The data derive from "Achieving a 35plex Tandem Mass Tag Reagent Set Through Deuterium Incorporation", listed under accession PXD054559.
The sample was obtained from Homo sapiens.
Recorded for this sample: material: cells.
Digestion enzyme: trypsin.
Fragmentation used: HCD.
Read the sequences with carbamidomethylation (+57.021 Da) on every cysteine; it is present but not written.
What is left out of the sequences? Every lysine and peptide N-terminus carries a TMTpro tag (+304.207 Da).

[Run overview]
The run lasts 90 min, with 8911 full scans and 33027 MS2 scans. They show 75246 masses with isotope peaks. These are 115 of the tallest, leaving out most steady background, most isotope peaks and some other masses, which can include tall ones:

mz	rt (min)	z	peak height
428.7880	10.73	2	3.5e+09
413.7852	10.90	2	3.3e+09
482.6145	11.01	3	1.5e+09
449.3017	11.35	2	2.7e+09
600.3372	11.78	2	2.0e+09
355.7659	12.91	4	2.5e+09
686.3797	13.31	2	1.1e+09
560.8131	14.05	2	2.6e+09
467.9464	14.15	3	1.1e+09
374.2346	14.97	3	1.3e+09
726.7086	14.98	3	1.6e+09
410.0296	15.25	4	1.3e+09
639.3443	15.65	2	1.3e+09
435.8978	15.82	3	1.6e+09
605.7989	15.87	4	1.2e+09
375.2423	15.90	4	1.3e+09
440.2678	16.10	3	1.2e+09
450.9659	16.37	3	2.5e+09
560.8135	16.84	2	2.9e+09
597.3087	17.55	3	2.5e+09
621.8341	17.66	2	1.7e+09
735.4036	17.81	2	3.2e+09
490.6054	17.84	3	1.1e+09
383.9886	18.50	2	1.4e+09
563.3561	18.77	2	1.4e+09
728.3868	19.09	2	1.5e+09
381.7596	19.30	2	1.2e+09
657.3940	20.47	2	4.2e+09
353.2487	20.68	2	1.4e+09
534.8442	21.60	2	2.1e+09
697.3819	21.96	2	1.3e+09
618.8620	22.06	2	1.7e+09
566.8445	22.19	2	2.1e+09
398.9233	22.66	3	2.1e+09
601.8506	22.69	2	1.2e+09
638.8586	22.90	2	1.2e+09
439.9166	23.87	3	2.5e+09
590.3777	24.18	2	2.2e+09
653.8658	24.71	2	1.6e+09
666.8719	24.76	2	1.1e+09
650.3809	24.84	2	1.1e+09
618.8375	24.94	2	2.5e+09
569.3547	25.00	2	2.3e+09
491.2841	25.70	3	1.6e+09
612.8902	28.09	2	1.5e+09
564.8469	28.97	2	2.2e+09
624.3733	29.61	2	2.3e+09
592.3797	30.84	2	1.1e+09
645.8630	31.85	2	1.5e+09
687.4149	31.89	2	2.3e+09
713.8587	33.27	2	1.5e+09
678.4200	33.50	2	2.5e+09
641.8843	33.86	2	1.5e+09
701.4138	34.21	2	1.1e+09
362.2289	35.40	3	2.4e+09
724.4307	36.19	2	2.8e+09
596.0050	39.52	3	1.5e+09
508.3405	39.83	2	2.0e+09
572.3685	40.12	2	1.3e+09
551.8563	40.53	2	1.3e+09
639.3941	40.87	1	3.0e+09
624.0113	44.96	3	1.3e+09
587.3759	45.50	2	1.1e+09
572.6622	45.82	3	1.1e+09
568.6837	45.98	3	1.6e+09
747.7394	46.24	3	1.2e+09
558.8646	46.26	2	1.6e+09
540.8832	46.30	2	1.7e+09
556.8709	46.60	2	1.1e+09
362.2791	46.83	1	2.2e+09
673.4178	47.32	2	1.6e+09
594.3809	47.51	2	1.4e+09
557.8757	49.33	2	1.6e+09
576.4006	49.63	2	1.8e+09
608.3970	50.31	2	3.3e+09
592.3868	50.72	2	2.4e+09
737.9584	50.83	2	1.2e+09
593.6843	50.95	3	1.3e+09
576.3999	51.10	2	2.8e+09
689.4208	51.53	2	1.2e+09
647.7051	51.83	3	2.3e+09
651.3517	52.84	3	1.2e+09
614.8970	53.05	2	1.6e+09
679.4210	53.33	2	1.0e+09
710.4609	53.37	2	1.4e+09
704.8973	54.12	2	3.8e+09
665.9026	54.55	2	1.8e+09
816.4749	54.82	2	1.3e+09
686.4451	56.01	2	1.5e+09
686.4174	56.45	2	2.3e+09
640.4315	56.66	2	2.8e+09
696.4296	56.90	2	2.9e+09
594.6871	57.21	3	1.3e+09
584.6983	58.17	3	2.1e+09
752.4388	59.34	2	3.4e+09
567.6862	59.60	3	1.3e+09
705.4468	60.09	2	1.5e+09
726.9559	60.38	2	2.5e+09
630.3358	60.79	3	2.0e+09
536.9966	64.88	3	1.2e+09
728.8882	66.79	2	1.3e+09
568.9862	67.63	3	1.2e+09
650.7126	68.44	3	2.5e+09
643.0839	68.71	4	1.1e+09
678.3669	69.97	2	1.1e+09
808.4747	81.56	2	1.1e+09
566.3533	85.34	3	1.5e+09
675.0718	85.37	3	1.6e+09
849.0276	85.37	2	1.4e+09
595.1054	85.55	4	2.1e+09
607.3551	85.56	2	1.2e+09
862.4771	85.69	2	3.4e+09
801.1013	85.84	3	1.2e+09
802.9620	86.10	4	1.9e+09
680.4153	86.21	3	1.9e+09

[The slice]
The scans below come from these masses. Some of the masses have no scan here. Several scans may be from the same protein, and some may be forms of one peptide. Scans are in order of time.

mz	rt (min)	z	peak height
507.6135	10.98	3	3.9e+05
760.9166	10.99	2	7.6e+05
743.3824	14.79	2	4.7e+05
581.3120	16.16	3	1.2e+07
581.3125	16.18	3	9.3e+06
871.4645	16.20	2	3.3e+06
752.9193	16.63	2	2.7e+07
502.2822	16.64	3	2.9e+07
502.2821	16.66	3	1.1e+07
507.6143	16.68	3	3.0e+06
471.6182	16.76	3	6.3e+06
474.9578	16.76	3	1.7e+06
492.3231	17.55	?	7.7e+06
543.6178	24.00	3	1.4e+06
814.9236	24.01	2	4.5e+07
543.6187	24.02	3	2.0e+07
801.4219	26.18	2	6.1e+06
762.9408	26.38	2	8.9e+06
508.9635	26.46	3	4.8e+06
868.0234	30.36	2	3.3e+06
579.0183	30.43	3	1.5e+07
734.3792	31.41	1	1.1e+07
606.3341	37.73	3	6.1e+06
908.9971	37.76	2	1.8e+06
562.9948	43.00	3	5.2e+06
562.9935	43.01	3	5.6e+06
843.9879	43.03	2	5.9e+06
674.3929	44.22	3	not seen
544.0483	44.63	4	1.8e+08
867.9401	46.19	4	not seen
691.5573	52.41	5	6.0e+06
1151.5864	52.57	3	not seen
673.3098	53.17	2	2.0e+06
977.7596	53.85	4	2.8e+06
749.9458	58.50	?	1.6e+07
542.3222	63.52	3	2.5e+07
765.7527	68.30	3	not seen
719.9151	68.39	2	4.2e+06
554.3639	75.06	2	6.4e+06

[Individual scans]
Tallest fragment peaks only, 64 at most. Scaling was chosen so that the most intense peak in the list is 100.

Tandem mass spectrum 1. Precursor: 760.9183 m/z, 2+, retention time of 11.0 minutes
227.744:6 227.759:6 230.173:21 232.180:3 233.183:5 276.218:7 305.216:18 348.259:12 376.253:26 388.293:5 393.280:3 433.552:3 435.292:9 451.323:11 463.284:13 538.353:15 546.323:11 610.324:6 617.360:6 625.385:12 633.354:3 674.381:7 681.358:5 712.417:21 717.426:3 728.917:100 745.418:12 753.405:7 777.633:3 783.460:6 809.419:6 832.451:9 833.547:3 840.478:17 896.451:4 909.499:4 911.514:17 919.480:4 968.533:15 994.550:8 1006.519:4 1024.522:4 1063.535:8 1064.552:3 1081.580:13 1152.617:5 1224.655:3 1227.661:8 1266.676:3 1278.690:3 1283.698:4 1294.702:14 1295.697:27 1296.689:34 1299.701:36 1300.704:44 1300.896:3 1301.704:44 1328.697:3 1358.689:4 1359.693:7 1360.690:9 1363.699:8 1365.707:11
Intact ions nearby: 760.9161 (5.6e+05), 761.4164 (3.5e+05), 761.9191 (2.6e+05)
Interpretation: ASM[Oxidation]AGASSSK, 99%
What each peak is: 728.917 [prec-CH4SO++], 376.253 [b1], 712.417 [y4], 305.216 [whole tag], 840.478 [y6], 911.514 [y7], 538.353 [y2], 1081.580 [y9-CH4SO], 463.284 [b2], 625.385 [y3], 745.418 [b6-CH4SO], 348.259 [a1], 451.323 [y1], 546.323 [b3-CH4SO], 832.451 [b7-CH4SO], 435.292 [a2], 994.550 [y8-CH4SO], 674.381 [b5-CH4SO], 610.324 [b3], 617.360 [b4-CH4SO], 783.460 [y5], 809.419 [b6], 681.358 [b4], 919.480 [b8-CH4SO], 896.451 [b7], 1006.519 [b9-CH4SO]

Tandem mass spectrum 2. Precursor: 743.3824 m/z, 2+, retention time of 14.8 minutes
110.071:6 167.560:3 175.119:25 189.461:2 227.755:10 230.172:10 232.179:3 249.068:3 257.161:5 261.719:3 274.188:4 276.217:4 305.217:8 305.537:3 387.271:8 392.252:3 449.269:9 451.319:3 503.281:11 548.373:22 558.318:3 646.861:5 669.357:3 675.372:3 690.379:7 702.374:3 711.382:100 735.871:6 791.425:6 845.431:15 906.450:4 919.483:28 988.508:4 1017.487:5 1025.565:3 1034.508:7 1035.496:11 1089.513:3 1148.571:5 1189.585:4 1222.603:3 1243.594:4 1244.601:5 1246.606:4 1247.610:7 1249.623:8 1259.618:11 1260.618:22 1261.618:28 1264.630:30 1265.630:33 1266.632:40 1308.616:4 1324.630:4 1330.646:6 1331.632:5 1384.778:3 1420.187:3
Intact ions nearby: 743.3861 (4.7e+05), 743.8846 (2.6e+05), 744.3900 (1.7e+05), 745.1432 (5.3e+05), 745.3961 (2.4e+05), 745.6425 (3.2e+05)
Interpretation: M[Oxidation]DQTSSEIVR, 99%
What each peak is: 711.382 [prec-CH4SO++], 919.483 [y8], 175.119 [y1], 1035.496 [b7-CH4SO], 503.281 [b2-CH4SO], 387.271 [y3], 305.217 [whole tag], 1034.508 [y9], 690.379 [y6], 791.425 [y7], 257.161 [y2-NH3], 1148.571 [b8-CH4SO], 1017.487 [y9-NH3], 274.188 [y2], 906.450 [b6-CH4SO]

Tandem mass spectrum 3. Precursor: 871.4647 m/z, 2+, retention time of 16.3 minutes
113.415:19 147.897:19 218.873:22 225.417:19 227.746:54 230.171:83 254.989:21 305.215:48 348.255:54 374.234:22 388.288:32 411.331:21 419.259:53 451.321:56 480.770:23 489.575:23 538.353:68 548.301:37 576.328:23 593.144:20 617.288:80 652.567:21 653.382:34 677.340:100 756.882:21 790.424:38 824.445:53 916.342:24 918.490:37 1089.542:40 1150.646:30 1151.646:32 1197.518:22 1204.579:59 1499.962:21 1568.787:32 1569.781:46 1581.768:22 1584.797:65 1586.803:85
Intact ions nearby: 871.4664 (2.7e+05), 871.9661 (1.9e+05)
Interpretation: NEELQGNDSK, 99%
What each peak is: 677.340 [b3], 538.353 [y2], 1204.579 [b8], 451.321 [y1], 419.259 [b1], 824.445 [y5], 305.215 [whole tag], 1089.542 [b7], 790.424 [b4], 548.301 [b2], 918.490 [b5], 653.382 [y3]

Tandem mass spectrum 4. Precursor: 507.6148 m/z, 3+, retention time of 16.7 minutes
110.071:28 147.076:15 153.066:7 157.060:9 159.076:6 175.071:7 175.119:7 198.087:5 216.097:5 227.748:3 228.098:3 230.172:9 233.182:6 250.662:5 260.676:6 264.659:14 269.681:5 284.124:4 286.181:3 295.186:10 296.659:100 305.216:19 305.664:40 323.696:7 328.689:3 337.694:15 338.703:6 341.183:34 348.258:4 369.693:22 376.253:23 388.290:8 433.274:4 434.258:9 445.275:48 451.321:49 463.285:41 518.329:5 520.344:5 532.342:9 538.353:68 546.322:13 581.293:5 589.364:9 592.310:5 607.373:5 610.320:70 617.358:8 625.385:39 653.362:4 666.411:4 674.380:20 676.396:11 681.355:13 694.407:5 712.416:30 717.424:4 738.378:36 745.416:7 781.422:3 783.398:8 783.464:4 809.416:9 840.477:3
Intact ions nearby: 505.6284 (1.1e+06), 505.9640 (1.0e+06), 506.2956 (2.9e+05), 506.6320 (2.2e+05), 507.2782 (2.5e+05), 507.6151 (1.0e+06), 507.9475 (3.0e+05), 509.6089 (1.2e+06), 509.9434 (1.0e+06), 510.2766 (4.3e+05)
The same neutral mass as scan 1, at another charge, but 6 min later. Recurring here: scan 1's b3, b4, b6, y1, y2, y3, y4 and y6.
Interpretation: ASM[Oxidation]AGASSSK, 99%
What each peak is: 610.320 [b3], 538.353 [y2], 451.321 [y1], 445.275 [b2-H2O], 463.285 [b2], 625.385 [y3], 738.378 [b5], 712.416 [y4], 376.253 [b1], 674.380 [b5-CH4SO], 305.216 [whole tag], 147.076 [internal SS-CO], 546.322 [b3-CH4SO], 681.355 [b4], 157.060 [internal SS-H2O], 809.416 [b6], 617.358 [b4-CH4SO], 175.071 [internal SS], 745.416 [b6-CH4SO], 159.076 [internal AS], 260.676 [y2-H2O++], 216.097 [internal GAS], 607.373 [y3-H2O], 269.681 [y2++], 198.087 [internal GAS-H2O], 520.344 [y2-H2O], 592.310 [b3-H2O], 694.407 [y4-H2O], 348.258 [a1], 653.362 [a4], 781.422 [a6], 840.477 [y6]

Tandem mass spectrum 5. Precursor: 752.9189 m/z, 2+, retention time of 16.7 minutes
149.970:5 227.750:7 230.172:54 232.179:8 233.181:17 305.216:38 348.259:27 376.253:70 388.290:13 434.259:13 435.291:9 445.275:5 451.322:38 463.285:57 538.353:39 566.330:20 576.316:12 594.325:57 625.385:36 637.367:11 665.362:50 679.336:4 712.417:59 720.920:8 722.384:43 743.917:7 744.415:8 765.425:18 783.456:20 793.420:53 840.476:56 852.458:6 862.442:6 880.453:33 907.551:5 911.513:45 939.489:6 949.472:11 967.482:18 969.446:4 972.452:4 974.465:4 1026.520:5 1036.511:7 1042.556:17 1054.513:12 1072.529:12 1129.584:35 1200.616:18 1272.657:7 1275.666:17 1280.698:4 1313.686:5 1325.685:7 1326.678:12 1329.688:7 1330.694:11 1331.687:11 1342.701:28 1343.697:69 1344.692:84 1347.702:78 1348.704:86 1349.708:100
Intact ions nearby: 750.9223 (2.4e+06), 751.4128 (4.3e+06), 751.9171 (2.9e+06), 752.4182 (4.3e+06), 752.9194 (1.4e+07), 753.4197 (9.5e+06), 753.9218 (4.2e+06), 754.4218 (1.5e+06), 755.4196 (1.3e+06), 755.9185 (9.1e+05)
Against scan 1, this peptide measures about 16.00 Da lighter. The peaks in common include that scan's b2, y1, y2, y3, y4, y5, y6 and y7. Moved by the same mass: that scan's b3 to 594.325, b4 to 665.362, b6 to 793.420, b7 to 880.453.
Interpretation: ASMAGASSSK, 99%
What each peak is: 376.253 [b1], 712.417 [y4], 594.325 [b3], 463.285 [b2], 840.476 [y6], 793.420 [b6], 665.362 [b4], 911.513 [y7], 722.384 [b5], 538.353 [y2], 451.322 [y1], 305.216 [whole tag], 625.385 [y3], 1129.584 [y9], 880.453 [b7], 348.259 [a1], 566.330 [a3], 783.456 [y5], 967.482 [b8], 765.425 [a6], 1042.556 [y8], 1054.513 [b9], 576.316 [b3-H2O], 949.472 [b8-H2O], 637.367 [a4], 435.291 [a2], 744.415 [prec-H2O++ isotope], 743.917 [prec-H2O++], 1036.511 [b9-H2O], 862.442 [b7-H2O], 852.458 [a7], 939.489 [a8], 1026.520 [a9], 445.275 [b2-H2O]

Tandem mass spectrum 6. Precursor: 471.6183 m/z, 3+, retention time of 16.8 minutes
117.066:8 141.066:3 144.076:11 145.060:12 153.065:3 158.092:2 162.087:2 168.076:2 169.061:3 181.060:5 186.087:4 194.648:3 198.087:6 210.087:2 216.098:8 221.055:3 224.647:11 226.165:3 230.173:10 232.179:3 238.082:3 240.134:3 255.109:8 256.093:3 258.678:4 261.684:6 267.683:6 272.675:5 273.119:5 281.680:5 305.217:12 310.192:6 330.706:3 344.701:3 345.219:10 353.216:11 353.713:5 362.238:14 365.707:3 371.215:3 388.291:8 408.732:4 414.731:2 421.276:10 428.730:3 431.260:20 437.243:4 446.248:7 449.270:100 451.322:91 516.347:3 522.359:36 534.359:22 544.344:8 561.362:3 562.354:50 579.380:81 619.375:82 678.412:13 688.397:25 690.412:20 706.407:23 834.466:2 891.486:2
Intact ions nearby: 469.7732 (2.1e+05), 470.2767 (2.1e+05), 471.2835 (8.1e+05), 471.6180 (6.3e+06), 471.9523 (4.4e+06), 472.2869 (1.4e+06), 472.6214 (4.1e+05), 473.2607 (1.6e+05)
Interpretation: GSLGSQGAK, 99%
What each peak is: 449.270 [b2], 451.322 [y1], 619.375 [b4], 579.380 [y3], 562.354 [b3], 522.359 [y2], 688.397 [b5-H2O], 706.407 [b5], 534.359 [a3], 431.260 [b2-H2O], 690.412 [y4-NH3], 362.238 [b1], 678.412 [a5], 145.060 [internal GS], 305.217 [whole tag], 421.276 [a2], 216.098 [internal SQ], 544.344 [b3-H2O], 117.066 [internal GS-CO], 255.109 [internal GSQ-H2O], 261.684 [y2++], 198.087 [internal SQ-H2O], 281.680 [y3-NH3++], 273.119 [internal GSQ], 186.087 [internal QG], 226.165 [y1++], 158.092 [internal QG-CO], 834.466 [b6], 891.486 [b7]

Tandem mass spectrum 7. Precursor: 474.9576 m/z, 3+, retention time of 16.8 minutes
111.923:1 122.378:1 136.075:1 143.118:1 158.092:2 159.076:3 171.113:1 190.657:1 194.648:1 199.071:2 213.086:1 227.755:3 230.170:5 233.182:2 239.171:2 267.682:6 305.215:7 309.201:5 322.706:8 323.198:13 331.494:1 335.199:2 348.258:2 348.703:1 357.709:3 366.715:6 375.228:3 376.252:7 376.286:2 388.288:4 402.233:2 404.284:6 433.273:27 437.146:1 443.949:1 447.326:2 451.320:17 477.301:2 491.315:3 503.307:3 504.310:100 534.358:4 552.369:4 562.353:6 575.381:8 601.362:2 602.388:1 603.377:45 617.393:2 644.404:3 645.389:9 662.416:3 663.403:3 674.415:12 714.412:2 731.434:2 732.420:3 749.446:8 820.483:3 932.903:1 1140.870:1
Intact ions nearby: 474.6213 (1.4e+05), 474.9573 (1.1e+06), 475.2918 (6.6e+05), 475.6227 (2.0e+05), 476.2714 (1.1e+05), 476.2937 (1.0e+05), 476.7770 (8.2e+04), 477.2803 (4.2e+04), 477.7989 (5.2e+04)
Interpretation: AGAVASQT[Dehydrated]K, 80%
What each peak is: 504.310 [b3], 603.377 [b4], 433.273 [b2], 451.320 [y1], 323.198 [y3-NH3++], 674.415 [b5], 645.389 [y3-NH3], 575.381 [a4], 322.706 [y3-H2O++], 749.446 [y4], 376.252 [b1], 305.215 [whole tag], 366.715 [y4-NH3++], 267.682 [y2++], 534.358 [y2], 662.416 [y3], 732.420 [y4-NH3], 375.228 [y4++], 159.076 [internal AS], 820.483 [y5], 644.404 [y3-H2O], 402.233 [y5-NH3++], 348.258 [a1], 731.434 [y4-H2O], 171.113 [internal AV], 143.118 [internal AV-CO]

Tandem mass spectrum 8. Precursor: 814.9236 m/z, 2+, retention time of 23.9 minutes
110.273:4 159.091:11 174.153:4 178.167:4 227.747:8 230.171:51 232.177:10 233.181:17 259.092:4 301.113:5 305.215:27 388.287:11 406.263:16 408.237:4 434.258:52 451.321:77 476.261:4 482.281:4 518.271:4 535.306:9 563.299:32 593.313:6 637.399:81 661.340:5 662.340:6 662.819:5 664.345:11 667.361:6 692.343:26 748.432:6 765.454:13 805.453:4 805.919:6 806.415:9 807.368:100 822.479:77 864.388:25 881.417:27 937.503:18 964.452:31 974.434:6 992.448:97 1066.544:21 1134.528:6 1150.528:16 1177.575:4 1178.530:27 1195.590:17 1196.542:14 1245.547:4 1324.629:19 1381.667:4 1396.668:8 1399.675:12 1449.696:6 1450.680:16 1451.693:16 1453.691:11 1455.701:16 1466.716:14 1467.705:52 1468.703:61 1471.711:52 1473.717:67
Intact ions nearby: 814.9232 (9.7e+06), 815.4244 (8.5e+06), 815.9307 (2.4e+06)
Interpretation: EEEDGQWK, 99%
What each peak is: 807.368 [b4], 992.448 [b6], 637.399 [y2], 822.479 [y4], 451.321 [y1], 434.258 [b1], 563.299 [b2], 964.452 [a6], 305.215 [whole tag], 1178.530 [b7], 692.343 [b3], 864.388 [b5], 1066.544 [y6], 937.503 [y5], 1195.590 [y7], 1150.528 [a7], 406.263 [a1], 765.454 [y3], 664.345 [a3], 159.091 [Imm-W], 806.415 [prec-NH3++], 535.306 [a2], 805.919 [prec-H2O++], 748.432 [y3-NH3], 974.434 [b6-H2O], 301.113 [internal DGQ], 805.453 [y4-NH3], 1177.575 [y7-H2O], 259.092 [internal EE]

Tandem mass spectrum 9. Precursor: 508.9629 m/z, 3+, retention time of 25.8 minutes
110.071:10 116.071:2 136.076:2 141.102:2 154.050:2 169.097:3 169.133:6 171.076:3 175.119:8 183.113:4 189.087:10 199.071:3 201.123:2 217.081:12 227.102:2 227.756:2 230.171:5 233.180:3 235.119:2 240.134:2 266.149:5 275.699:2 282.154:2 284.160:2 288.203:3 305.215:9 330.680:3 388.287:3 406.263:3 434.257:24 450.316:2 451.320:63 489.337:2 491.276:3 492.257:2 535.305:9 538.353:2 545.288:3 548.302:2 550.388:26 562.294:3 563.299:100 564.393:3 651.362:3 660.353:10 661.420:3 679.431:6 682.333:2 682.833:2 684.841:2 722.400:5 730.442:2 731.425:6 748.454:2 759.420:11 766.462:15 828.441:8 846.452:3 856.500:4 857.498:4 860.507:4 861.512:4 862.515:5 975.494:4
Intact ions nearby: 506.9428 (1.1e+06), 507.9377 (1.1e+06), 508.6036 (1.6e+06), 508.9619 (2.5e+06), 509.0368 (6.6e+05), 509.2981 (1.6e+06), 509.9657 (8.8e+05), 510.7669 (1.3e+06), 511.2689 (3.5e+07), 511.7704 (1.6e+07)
Interpretation: EEPVSEVK, 99%
What each peak is: 563.299 [b2], 451.320 [y1], 550.388 [y2], 434.257 [b1], 766.462 [y4], 217.081 [internal SE], 759.420 [b4], 189.087 [internal SE-CO], 660.353 [b3], 305.215 [whole tag], 535.305 [a2], 828.441 [b5-H2O], 731.425 [a4], 679.431 [y3], 266.149 [internal PVS-H2O], 975.494 [b6], 545.288 [b2-H2O], 199.071 [internal SE-H2O], 406.263 [a1], 846.452 [b5], 661.420 [y3-H2O], 748.454 [y4-H2O], 284.160 [internal PVS], 275.699 [y2++], 227.102 [internal EP]

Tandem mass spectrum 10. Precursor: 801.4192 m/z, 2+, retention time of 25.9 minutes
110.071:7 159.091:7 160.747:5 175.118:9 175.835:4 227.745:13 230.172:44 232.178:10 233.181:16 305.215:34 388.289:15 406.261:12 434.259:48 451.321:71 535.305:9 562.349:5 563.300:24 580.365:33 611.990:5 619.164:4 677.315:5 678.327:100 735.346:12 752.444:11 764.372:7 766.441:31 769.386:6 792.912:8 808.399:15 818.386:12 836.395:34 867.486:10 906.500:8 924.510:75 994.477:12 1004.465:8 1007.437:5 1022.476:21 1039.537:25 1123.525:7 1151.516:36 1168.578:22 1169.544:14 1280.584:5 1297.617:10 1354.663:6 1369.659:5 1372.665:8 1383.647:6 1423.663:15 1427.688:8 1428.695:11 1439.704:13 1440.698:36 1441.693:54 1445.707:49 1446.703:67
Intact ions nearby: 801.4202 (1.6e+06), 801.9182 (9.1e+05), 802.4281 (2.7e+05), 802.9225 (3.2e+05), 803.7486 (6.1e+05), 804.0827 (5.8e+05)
Interpretation: EEN[Deamidated]GTWEK, 99%
What each peak is: 678.327 [b3], 924.510 [y5], 451.321 [y1], 434.259 [b1], 1151.516 [b7], 836.395 [b5], 305.215 [whole tag], 580.365 [y2], 766.441 [y3], 1039.537 [y6], 563.300 [b2], 1168.578 [y7], 1022.476 [b6], 808.399 [a5], 735.346 [b4], 406.261 [a1], 994.477 [a6], 818.386 [b5-H2O], 867.486 [y4], 535.305 [a2], 1004.465 [b6-H2O], 906.500 [y5-H2O], 792.912 [prec-NH3++], 1123.525 [a7], 159.091 [Imm-W], 562.349 [y2-H2O]

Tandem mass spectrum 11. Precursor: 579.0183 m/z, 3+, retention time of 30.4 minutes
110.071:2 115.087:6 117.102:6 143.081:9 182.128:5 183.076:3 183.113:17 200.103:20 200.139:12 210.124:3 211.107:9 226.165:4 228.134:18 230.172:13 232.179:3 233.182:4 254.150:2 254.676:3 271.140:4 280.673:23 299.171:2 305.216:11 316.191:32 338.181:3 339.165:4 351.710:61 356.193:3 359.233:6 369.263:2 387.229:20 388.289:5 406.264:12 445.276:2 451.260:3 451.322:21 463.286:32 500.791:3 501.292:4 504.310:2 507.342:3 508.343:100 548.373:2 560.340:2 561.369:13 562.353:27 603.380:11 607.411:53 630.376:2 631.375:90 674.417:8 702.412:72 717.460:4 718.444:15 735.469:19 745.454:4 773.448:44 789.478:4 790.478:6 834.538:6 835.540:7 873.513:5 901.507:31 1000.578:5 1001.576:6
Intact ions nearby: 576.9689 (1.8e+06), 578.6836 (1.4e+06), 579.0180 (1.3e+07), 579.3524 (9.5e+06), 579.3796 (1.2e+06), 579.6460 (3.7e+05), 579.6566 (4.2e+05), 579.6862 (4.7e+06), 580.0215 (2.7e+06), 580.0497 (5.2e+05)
Interpretation: TGPAAAQVQVGK, 99%
What each peak is: 508.343 [y2], 631.375 [b4], 702.412 [b5], 607.411 [y3], 773.448 [b6], 463.286 [b2], 901.507 [b7], 451.322 [y1], 200.103 [internal AQ], 735.469 [y4], 228.134 [internal QV], 718.444 [y4-NH3], 200.139 [internal QV-CO], 406.264 [b1], 305.216 [whole tag], 603.380 [a4], 143.081 [internal AA], 674.417 [a5], 834.538 [y5], 115.087 [internal AA-CO], 873.513 [a7], 1000.578 [b8], 717.460 [y4-H2O], 745.454 [a6], 271.140 [internal AAQ], 226.165 [y1++], 254.676 [y2++], 356.193 [internal QVQ], 299.171 [internal AQV], 445.276 [b2-H2O], 560.340 [b3]

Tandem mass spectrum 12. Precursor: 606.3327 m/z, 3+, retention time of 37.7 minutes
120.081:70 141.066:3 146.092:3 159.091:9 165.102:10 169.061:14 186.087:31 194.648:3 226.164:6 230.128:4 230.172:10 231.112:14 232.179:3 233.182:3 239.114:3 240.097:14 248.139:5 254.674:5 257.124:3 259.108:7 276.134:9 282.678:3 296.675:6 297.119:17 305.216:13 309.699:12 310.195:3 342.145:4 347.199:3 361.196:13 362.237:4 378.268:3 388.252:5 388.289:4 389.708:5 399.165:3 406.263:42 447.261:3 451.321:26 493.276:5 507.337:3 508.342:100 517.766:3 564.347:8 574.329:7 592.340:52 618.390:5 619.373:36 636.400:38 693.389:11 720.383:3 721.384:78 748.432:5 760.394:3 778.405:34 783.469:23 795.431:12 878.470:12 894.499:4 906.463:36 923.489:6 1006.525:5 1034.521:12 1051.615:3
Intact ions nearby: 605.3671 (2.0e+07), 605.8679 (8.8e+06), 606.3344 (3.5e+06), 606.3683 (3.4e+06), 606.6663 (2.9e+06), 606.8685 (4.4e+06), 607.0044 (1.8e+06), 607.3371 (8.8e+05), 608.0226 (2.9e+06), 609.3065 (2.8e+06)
Interpretation: TWEGQQFQGK, 99%
What each peak is: 508.342 [y2], 721.384 [b3], 120.081 [Imm-F], 592.340 [b2], 406.263 [b1], 636.400 [y3], 906.463 [b5], 619.373 [y3-NH3], 778.405 [b4], 186.087 [internal GQ], 451.321 [y1], 783.469 [y4], 305.216 [whole tag], 878.470 [a5], 1034.521 [b6], 693.389 [a3], 276.134 [internal QF], 159.091 [Imm-W], 564.347 [a2], 574.329 [b2-H2O], 226.164 [y1++], 248.139 [internal QF-CO], 254.674 [y2++], 1006.525 [a6], 618.390 [y3-H2O], 894.499 [y5-NH3], 257.124 [internal QQ], 760.394 [b4-H2O], 378.268 [a1]

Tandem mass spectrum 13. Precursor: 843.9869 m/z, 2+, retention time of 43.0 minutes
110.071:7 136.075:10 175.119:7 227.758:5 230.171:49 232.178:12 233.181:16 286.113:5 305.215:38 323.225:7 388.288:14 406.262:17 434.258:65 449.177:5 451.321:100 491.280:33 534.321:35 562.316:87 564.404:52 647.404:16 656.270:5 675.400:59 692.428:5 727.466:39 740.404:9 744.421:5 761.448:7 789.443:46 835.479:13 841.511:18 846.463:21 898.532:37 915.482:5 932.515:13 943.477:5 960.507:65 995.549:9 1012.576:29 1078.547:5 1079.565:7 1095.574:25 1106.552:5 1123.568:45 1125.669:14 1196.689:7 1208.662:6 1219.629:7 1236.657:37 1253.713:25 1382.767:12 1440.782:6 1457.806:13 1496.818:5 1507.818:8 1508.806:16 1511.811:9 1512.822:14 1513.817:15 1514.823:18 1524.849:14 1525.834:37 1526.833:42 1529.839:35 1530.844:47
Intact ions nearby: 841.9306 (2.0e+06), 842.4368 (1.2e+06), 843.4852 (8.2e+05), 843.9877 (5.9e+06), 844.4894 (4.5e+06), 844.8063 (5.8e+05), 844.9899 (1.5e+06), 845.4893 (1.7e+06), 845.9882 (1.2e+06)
Interpretation: EGALNGNYLK, 99%
What each peak is: 451.321 [y1], 562.316 [b3], 434.258 [b1], 960.507 [b7], 675.400 [b4], 564.404 [y2], 789.443 [b5], 1123.568 [b8], 727.466 [y3], 305.215 [whole tag], 898.532 [y5], 1236.657 [b9], 534.321 [a3], 491.280 [b2], 1012.576 [y6], 1095.574 [a8], 1253.713 [y9], 846.463 [b6], 841.511 [y4], 406.262 [a1], 647.404 [a4], 1125.669 [y7], 835.479 [prec-NH3++], 932.515 [a7], 136.075 [Imm-Y], 995.549 [y6-NH3], 761.448 [a5], 1219.629 [b9-NH3], 1196.689 [y8], 1208.662 [a9], 943.477 [b7-NH3], 286.113 [internal NGN], 449.177 [internal NGNY], 1106.552 [b8-NH3]

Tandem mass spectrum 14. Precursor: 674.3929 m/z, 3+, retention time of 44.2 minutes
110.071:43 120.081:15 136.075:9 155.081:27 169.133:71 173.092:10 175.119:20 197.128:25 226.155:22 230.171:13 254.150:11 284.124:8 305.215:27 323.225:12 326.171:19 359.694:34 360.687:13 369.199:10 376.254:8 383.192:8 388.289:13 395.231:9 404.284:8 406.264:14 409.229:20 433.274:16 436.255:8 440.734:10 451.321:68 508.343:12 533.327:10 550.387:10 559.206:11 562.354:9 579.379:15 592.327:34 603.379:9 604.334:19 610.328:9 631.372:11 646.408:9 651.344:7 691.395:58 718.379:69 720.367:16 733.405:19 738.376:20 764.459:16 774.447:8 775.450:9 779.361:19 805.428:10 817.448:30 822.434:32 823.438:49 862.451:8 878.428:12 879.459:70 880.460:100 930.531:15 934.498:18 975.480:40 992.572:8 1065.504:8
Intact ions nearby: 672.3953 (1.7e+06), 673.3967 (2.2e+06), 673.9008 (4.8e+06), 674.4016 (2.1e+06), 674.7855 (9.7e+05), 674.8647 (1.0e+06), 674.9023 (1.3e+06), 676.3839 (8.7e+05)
Interpretation: GAGNNVLVIDGQQK, 99%
What each peak is: 718.379 [b5], 451.321 [y1], 817.448 [b6], 305.215 [whole tag], 604.334 [b4], 433.274 [b2], 764.459 [y4], 930.531 [b7], 579.379 [y2], 562.354 [y2-NH3], 992.572 [y6], 862.451 [y5-NH3]

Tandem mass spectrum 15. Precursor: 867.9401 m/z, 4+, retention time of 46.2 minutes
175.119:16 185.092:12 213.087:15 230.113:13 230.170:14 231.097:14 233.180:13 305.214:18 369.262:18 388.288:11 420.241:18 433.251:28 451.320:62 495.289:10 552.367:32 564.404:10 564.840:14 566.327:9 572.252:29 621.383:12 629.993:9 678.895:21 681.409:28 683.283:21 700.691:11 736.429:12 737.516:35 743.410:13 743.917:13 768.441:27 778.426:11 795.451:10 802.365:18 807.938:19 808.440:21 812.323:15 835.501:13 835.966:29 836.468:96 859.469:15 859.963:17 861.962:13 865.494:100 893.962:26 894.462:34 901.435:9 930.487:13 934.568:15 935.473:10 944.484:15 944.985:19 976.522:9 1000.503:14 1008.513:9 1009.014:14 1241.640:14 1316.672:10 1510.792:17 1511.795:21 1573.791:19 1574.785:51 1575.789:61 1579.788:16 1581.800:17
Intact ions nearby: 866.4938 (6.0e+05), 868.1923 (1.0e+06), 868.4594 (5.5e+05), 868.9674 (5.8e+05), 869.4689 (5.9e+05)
Interpretation: KPFM[Oxidation]LDEEGDTQTEETQPSETK, 99%
What each peak is: 865.494 [y5], 451.320 [y1], 737.516 [b1], 894.462 [b10++ isotope], 552.367 [y2], 681.409 [y3], 433.251 [y5++], 768.441 [y4], 893.962 [b10++], 678.895 [b6++], 808.440 [b8++ isotope], 944.985 [b11++ isotope], 807.938 [b8++], 369.262 [b1++], 305.214 [whole tag], 1581.800 [y11], 944.484 [b11++], 564.840 [b4++], 1009.014 [b12++ isotope], 743.917 [b7++ isotope], 743.410 [b7++], 621.383 [b5++], 935.473 [b11-H2O++], 1008.513 [b12++], 976.522 [y6-NH3]

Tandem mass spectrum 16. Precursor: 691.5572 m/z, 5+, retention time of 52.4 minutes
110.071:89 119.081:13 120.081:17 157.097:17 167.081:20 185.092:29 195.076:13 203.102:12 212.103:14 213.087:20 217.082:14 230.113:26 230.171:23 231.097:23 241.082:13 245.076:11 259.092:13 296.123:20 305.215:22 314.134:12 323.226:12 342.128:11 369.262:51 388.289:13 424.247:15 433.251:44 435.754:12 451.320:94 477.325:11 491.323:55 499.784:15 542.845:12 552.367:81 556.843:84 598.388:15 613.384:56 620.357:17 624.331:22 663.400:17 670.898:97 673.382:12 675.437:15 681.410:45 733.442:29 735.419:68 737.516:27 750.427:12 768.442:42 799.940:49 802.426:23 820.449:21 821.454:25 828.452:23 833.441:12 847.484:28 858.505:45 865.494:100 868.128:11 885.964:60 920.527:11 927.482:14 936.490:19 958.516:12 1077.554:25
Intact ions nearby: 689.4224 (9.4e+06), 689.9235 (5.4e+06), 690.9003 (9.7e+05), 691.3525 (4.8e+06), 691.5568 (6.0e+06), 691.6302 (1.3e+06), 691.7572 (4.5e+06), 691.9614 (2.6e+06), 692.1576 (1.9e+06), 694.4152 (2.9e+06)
Interpretation: KPFMLDEEGDTQTEETQPSETK with an M+1 precursor, 95%
What each peak is: 865.494 [y5], 670.898 [b6++], 451.320 [y1], 556.843 [b4++], 552.367 [y2], 735.419 [b7++], 885.964 [b10++], 613.384 [b5++], 491.323 [b3++], 369.262 [b1++], 799.940 [b8++], 681.410 [y3], 433.251 [y5++], 768.442 [y4], 185.092 [internal PS], 847.484 [y5-H2O], 737.516 [b1], 230.113 [internal TQ], 231.097 [internal TE], 828.452 [b9++], 305.215 [whole tag], 213.087 [internal TE-H2O], 296.123 [internal PSE-H2O], 167.081 [internal PS-H2O], 936.490 [b11++], 120.081 [Imm-F], 157.097 [internal PS-CO], 663.400 [y3-H2O], 424.247 [y5-H2O++], 927.482 [b11-H2O++], 212.103 [internal TQ-H2O], 217.082 [internal DT], 241.082 [internal EE-H2O], 259.092 [internal EE], 314.134 [internal PSE], 750.427 [y4-H2O], 203.102 [internal TE-CO], 245.076 [internal DE]

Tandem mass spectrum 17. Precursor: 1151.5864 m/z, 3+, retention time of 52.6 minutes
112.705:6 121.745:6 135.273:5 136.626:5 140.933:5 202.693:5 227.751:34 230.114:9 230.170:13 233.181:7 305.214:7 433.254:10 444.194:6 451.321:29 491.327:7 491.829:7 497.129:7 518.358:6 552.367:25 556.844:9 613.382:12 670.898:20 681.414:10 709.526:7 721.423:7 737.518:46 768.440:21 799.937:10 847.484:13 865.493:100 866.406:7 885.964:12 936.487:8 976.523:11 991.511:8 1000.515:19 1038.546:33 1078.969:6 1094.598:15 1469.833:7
Against scan 15, this peptide measures about 15.99 Da lighter. Recurring here: that scan's b1, y1, y2, y3, y4, y5 and y5++. Shifted by that mass, divided by the ion's charge: that scan's b4++ to 556.844, b5++ to 613.382, b6++ to 670.898, b8++ to 799.937, b10++ to 885.964.
Interpretation: KPFMLDEEGDTQTEETQPSETK, 99%
What each peak is: 865.493 [y5], 737.518 [b1], 451.321 [y1], 552.367 [y2], 768.440 [y4], 670.898 [b6++], 1000.515 [b12++], 1094.598 [y7], 847.484 [y5-H2O], 885.964 [b10++], 613.382 [b5++], 976.523 [y6-NH3], 681.414 [y3], 433.254 [y5++], 799.937 [b8++], 230.114 [internal TQ], 556.844 [b4++], 936.487 [b11++], 991.511 [b12-H2O++], 305.214 [whole tag], 1469.833 [b7], 491.829 [b3++ isotope], 491.327 [b3++], 709.526 [a1]

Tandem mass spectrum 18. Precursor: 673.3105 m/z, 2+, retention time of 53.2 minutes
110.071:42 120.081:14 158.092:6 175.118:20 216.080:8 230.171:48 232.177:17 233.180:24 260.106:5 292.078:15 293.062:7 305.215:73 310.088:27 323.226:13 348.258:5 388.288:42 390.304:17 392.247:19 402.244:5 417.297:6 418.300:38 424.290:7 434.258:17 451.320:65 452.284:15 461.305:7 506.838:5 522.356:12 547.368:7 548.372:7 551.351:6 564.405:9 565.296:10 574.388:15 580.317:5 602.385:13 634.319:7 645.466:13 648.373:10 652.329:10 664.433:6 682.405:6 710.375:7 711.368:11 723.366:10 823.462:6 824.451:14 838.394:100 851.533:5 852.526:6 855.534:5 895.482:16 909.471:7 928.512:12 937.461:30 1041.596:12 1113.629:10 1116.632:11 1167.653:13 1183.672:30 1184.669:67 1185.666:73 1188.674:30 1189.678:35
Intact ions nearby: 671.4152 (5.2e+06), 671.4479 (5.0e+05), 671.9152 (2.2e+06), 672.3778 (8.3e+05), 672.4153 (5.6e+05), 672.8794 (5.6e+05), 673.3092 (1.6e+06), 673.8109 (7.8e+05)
Interpretation: not identified

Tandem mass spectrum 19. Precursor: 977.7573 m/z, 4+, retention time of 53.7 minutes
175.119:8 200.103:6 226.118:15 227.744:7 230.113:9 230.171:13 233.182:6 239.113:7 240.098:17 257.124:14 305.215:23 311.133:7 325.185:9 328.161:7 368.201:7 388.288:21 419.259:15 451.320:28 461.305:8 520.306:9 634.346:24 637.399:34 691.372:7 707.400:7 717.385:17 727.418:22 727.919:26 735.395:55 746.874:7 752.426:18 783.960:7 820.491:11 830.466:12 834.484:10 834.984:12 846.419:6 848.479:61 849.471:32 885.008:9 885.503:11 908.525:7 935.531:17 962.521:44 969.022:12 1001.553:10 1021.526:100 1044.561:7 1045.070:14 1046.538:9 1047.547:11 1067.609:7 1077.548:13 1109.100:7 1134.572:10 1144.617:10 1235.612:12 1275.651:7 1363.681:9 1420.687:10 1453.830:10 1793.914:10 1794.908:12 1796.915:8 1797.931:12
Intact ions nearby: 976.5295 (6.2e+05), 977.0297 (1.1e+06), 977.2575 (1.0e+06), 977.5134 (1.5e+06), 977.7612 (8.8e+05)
Interpretation: NTNTINN[Deamidated]GTQQQAQSMTTTIKPGDDWK with an M+2 precursor, 90%
What each peak is: 1021.526 [y6], 848.479 [b5], 735.395 [b4], 962.521 [b6], 637.399 [y2], 451.320 [y1], 727.919 [y7++ isotope], 634.346 [b3], 305.215 [whole tag], 727.418 [y7++], 752.426 [y3], 935.531 [y11++], 717.385 [b4-H2O], 419.259 [b1], 1045.070 [y13++ isotope], 257.124 [internal QQ], 1077.548 [b7], 1235.612 [b9], 830.466 [b5-H2O], 834.984 [y9++ isotope], 885.503 [y10++ isotope], 1453.830 [y7], 834.484 [y9++], 1134.572 [b8], 885.008 [y10++], 520.306 [b2], 1363.681 [b10], 230.113 [internal TQ], 368.201 [y3-NH3++], 783.960 [y8++], 1044.561 [y13++], 328.161 [internal QQA], 707.400 [a4], 200.103 [internal QA]

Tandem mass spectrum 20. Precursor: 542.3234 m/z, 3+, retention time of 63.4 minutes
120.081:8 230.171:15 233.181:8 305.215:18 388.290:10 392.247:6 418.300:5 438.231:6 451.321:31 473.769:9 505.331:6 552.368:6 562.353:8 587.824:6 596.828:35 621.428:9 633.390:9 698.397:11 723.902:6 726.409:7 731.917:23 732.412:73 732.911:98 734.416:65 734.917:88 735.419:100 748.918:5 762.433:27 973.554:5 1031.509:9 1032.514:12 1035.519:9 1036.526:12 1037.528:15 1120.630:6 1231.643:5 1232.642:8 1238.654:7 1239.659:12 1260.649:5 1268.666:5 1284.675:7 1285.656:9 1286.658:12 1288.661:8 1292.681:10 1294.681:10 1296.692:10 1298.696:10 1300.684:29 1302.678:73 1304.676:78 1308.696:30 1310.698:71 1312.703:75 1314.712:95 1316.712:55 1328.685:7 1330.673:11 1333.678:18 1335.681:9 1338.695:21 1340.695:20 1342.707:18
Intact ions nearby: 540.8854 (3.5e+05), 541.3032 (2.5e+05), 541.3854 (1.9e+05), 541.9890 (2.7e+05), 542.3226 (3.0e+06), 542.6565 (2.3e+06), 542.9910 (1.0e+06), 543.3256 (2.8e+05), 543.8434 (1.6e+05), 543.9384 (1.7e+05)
Interpretation: not identified

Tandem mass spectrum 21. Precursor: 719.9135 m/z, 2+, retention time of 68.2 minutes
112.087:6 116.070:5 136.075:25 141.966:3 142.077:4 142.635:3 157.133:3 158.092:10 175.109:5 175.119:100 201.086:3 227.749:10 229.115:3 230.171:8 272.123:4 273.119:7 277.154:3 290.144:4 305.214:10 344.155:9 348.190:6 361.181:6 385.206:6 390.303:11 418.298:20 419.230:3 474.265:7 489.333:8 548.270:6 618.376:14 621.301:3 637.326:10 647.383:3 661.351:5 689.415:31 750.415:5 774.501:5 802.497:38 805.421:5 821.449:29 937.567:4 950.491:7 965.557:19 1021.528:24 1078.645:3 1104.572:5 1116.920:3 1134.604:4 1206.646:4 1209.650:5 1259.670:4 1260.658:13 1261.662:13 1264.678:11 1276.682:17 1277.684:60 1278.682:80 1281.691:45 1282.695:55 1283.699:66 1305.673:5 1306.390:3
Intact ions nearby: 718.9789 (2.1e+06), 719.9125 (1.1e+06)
Interpretation: LAEALYIADR, 99%
What each peak is: 175.119 [y1], 802.497 [b5], 689.415 [b4], 821.449 [y7], 136.075 [Imm-Y], 1021.528 [y9], 418.298 [b1], 965.557 [b6], 618.376 [b3], 390.303 [a1], 158.092 [y1-NH3], 637.326 [y5], 305.214 [whole tag], 344.155 [y3-NH3], 489.333 [b2], 950.491 [y8], 273.119 [y2-NH3], 474.265 [y4], 112.087 [Imm-R-NH3], 385.206 [internal AEAL], 348.190 [internal ALY], 361.181 [y3], 750.415 [y6], 774.501 [a5], 937.567 [a6], 290.144 [y2], 272.123 [internal AEA], 277.154 [internal LY], 201.086 [internal AE], 1078.645 [b7]

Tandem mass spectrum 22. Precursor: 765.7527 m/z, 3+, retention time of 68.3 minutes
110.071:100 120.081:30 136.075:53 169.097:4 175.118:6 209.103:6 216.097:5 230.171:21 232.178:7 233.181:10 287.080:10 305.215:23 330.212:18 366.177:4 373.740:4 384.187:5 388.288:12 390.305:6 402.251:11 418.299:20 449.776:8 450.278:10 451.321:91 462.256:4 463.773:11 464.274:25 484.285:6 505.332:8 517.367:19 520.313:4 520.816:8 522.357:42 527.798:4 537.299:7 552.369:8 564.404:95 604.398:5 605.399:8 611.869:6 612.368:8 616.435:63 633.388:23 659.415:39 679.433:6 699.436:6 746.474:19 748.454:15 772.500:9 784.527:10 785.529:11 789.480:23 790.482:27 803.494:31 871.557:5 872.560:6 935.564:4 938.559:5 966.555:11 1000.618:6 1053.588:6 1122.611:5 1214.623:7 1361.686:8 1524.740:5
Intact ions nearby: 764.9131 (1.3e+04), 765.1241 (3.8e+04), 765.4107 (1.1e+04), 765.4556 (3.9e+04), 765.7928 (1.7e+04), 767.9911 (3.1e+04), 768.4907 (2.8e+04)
Interpretation: ISQLGYSCFYIHAK, 99%
What each peak is: 110.071 [Imm-H], 451.321 [y1], 136.075 [Imm-Y], 522.357 [y2], 659.415 [y3], 803.494 [b5], 120.081 [Imm-F], 305.215 [whole tag], 633.388 [b3], 418.299 [b1], 746.474 [b4], 330.212 [y3++], 966.555 [b6], 772.500 [y4], 605.399 [a3], 505.332 [b2], 390.305 [a1], 209.103 [internal HA], 1053.588 [b7], 938.559 [a6], 216.097 [internal SQ], 935.564 [y5]

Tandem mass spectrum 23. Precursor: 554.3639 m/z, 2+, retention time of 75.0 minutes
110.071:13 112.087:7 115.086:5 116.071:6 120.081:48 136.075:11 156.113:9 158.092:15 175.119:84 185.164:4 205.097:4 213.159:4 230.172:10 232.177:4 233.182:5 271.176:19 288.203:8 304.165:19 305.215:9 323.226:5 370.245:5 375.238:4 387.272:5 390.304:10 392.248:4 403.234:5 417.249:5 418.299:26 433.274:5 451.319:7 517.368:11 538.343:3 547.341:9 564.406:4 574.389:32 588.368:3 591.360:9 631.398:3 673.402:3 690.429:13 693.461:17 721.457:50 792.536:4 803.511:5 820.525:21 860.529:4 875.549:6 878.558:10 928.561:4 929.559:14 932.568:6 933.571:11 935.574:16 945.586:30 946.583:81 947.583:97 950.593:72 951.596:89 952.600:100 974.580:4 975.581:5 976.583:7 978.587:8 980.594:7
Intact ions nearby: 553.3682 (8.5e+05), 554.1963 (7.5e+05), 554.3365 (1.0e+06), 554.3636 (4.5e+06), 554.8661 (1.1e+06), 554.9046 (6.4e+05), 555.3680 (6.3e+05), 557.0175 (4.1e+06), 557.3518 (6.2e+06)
Interpretation: LVGFVLR, 50%; LVGFVIR, 50%
Leucine and isoleucine cannot be told apart here.
What each peak is (best match): 175.119 [y1], 721.457 [b4], 120.081 [Imm-F], 574.389 [b3], 418.299 [b1], 820.525 [b5], 271.176 [y2-NH3], 304.165 [internal VGF], 693.461 [a4], 158.092 [y1-NH3], 690.429 [y6], 517.368 [b2], 390.304 [a1], 305.215 [whole tag], 591.360 [y5], 288.203 [y2], 112.087 [Imm-R-NH3], 417.249 [internal GFVL], 370.245 [y3-NH3], 403.234 [internal VGFV], 387.272 [y3], 673.402 [y6-NH3]

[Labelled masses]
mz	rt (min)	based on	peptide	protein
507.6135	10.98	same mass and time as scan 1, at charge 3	ASM[Oxidation]AGASSSK	TCOF1
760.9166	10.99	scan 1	ASM[Oxidation]AGASSSK	TCOF1
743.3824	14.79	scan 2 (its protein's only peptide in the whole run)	M[Oxidation]DQTSSEIVR	POLR3C (rests on one peptide)
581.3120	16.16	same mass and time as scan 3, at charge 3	NEELQGNDSK	ZMYM2
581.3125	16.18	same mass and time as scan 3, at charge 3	NEELQGNDSK	ZMYM2
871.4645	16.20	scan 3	NEELQGNDSK	ZMYM2
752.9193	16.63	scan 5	ASMAGASSSK	TCOF1
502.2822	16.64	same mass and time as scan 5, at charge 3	ASMAGASSSK	TCOF1
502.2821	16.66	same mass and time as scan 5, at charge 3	ASMAGASSSK	TCOF1
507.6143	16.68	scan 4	ASM[Oxidation]AGASSSK	TCOF1
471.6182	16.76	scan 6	GSLGSQGAK	TCOF1
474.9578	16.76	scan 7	AGAVASQT[Dehydrated]K (uncertain)	TCOF1, if the peptide is right
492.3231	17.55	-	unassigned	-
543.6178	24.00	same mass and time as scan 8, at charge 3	EEEDGQWK	SEC13
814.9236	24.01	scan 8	EEEDGQWK	SEC13
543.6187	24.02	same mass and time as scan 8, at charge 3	EEEDGQWK	SEC13
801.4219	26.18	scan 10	EEN[Deamidated]GTWEK	SEC13
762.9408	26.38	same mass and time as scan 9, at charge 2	EEPVSEVK	FNBP4
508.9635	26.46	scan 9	EEPVSEVK	FNBP4
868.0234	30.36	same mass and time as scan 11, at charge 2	TGPAAAQVQVGK	TCOF1
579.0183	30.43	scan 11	TGPAAAQVQVGK	TCOF1
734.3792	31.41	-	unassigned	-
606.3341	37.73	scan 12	TWEGQQFQGK	NUTF2
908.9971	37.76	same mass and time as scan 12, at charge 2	TWEGQQFQGK	NUTF2
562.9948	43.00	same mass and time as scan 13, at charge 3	EGALNGNYLK	FNBP4
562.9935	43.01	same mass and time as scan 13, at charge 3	EGALNGNYLK	FNBP4
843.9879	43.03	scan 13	EGALNGNYLK	FNBP4
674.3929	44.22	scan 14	GAGNNVLVIDGQQK	ZMYM2
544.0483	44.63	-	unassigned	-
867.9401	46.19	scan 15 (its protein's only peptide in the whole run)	KPFM[Oxidation]LDEEGDTQTEETQPSETK	EIF2S2 (rests on one peptide)
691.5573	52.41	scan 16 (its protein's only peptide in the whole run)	KPFMLDEEGDTQTEETQPSETK with an M+1 precursor	EIF2S2 (rests on one peptide)
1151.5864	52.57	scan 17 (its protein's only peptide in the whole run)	KPFMLDEEGDTQTEETQPSETK	EIF2S2 (rests on one peptide)
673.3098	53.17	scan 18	unassigned	-
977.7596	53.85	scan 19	NTNTINN[Deamidated]GTQQQAQSMTTTIKPGDDWK with an M+2 precursor	DDX6
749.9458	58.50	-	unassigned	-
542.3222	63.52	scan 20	unassigned	-
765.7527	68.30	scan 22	ISQLGYSCFYIHAK	DDX6
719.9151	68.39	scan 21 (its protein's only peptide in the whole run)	LAEALYIADR	SNW1 (rests on one peptide)
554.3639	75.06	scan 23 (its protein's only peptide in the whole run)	LVGFVLR (I or L uncertain)	CLCN5 (or a close relative) (rests on one peptide)

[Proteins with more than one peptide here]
- Scans 1, 4, 5, 6 and 11: 3 peptides of Treacle protein (TCOF1, Q13428). These scans cover residues 459-470, 1035-1044 and 1406-1414 of its 1488 residues. Scan 7 may belong here too.
- Scans 3 and 14: 2 peptides of Zinc finger MYM-type protein 2 (ZMYM2, Q9UBW7). These scans cover residues 89-98 and 478-491 of its 1377 residues.
- Scans 8 and 10: 2 peptides of Protein SEC13 homolog (SEC13, P55735). These scans cover residues 88-95 and 196-203 of its 322 residues.
- Scans 9 and 13: 2 peptides of Formin-binding protein 4 (FNBP4, Q8N3X1). These scans cover residues 349-356 and 570-579 of its 1017 residues.
- Scans 19 and 22: 2 peptides of Probable ATP-dependent RNA helicase DDX6 (DDX6, P26196). These scans cover residues 47-73 and 354-367 of its 483 residues.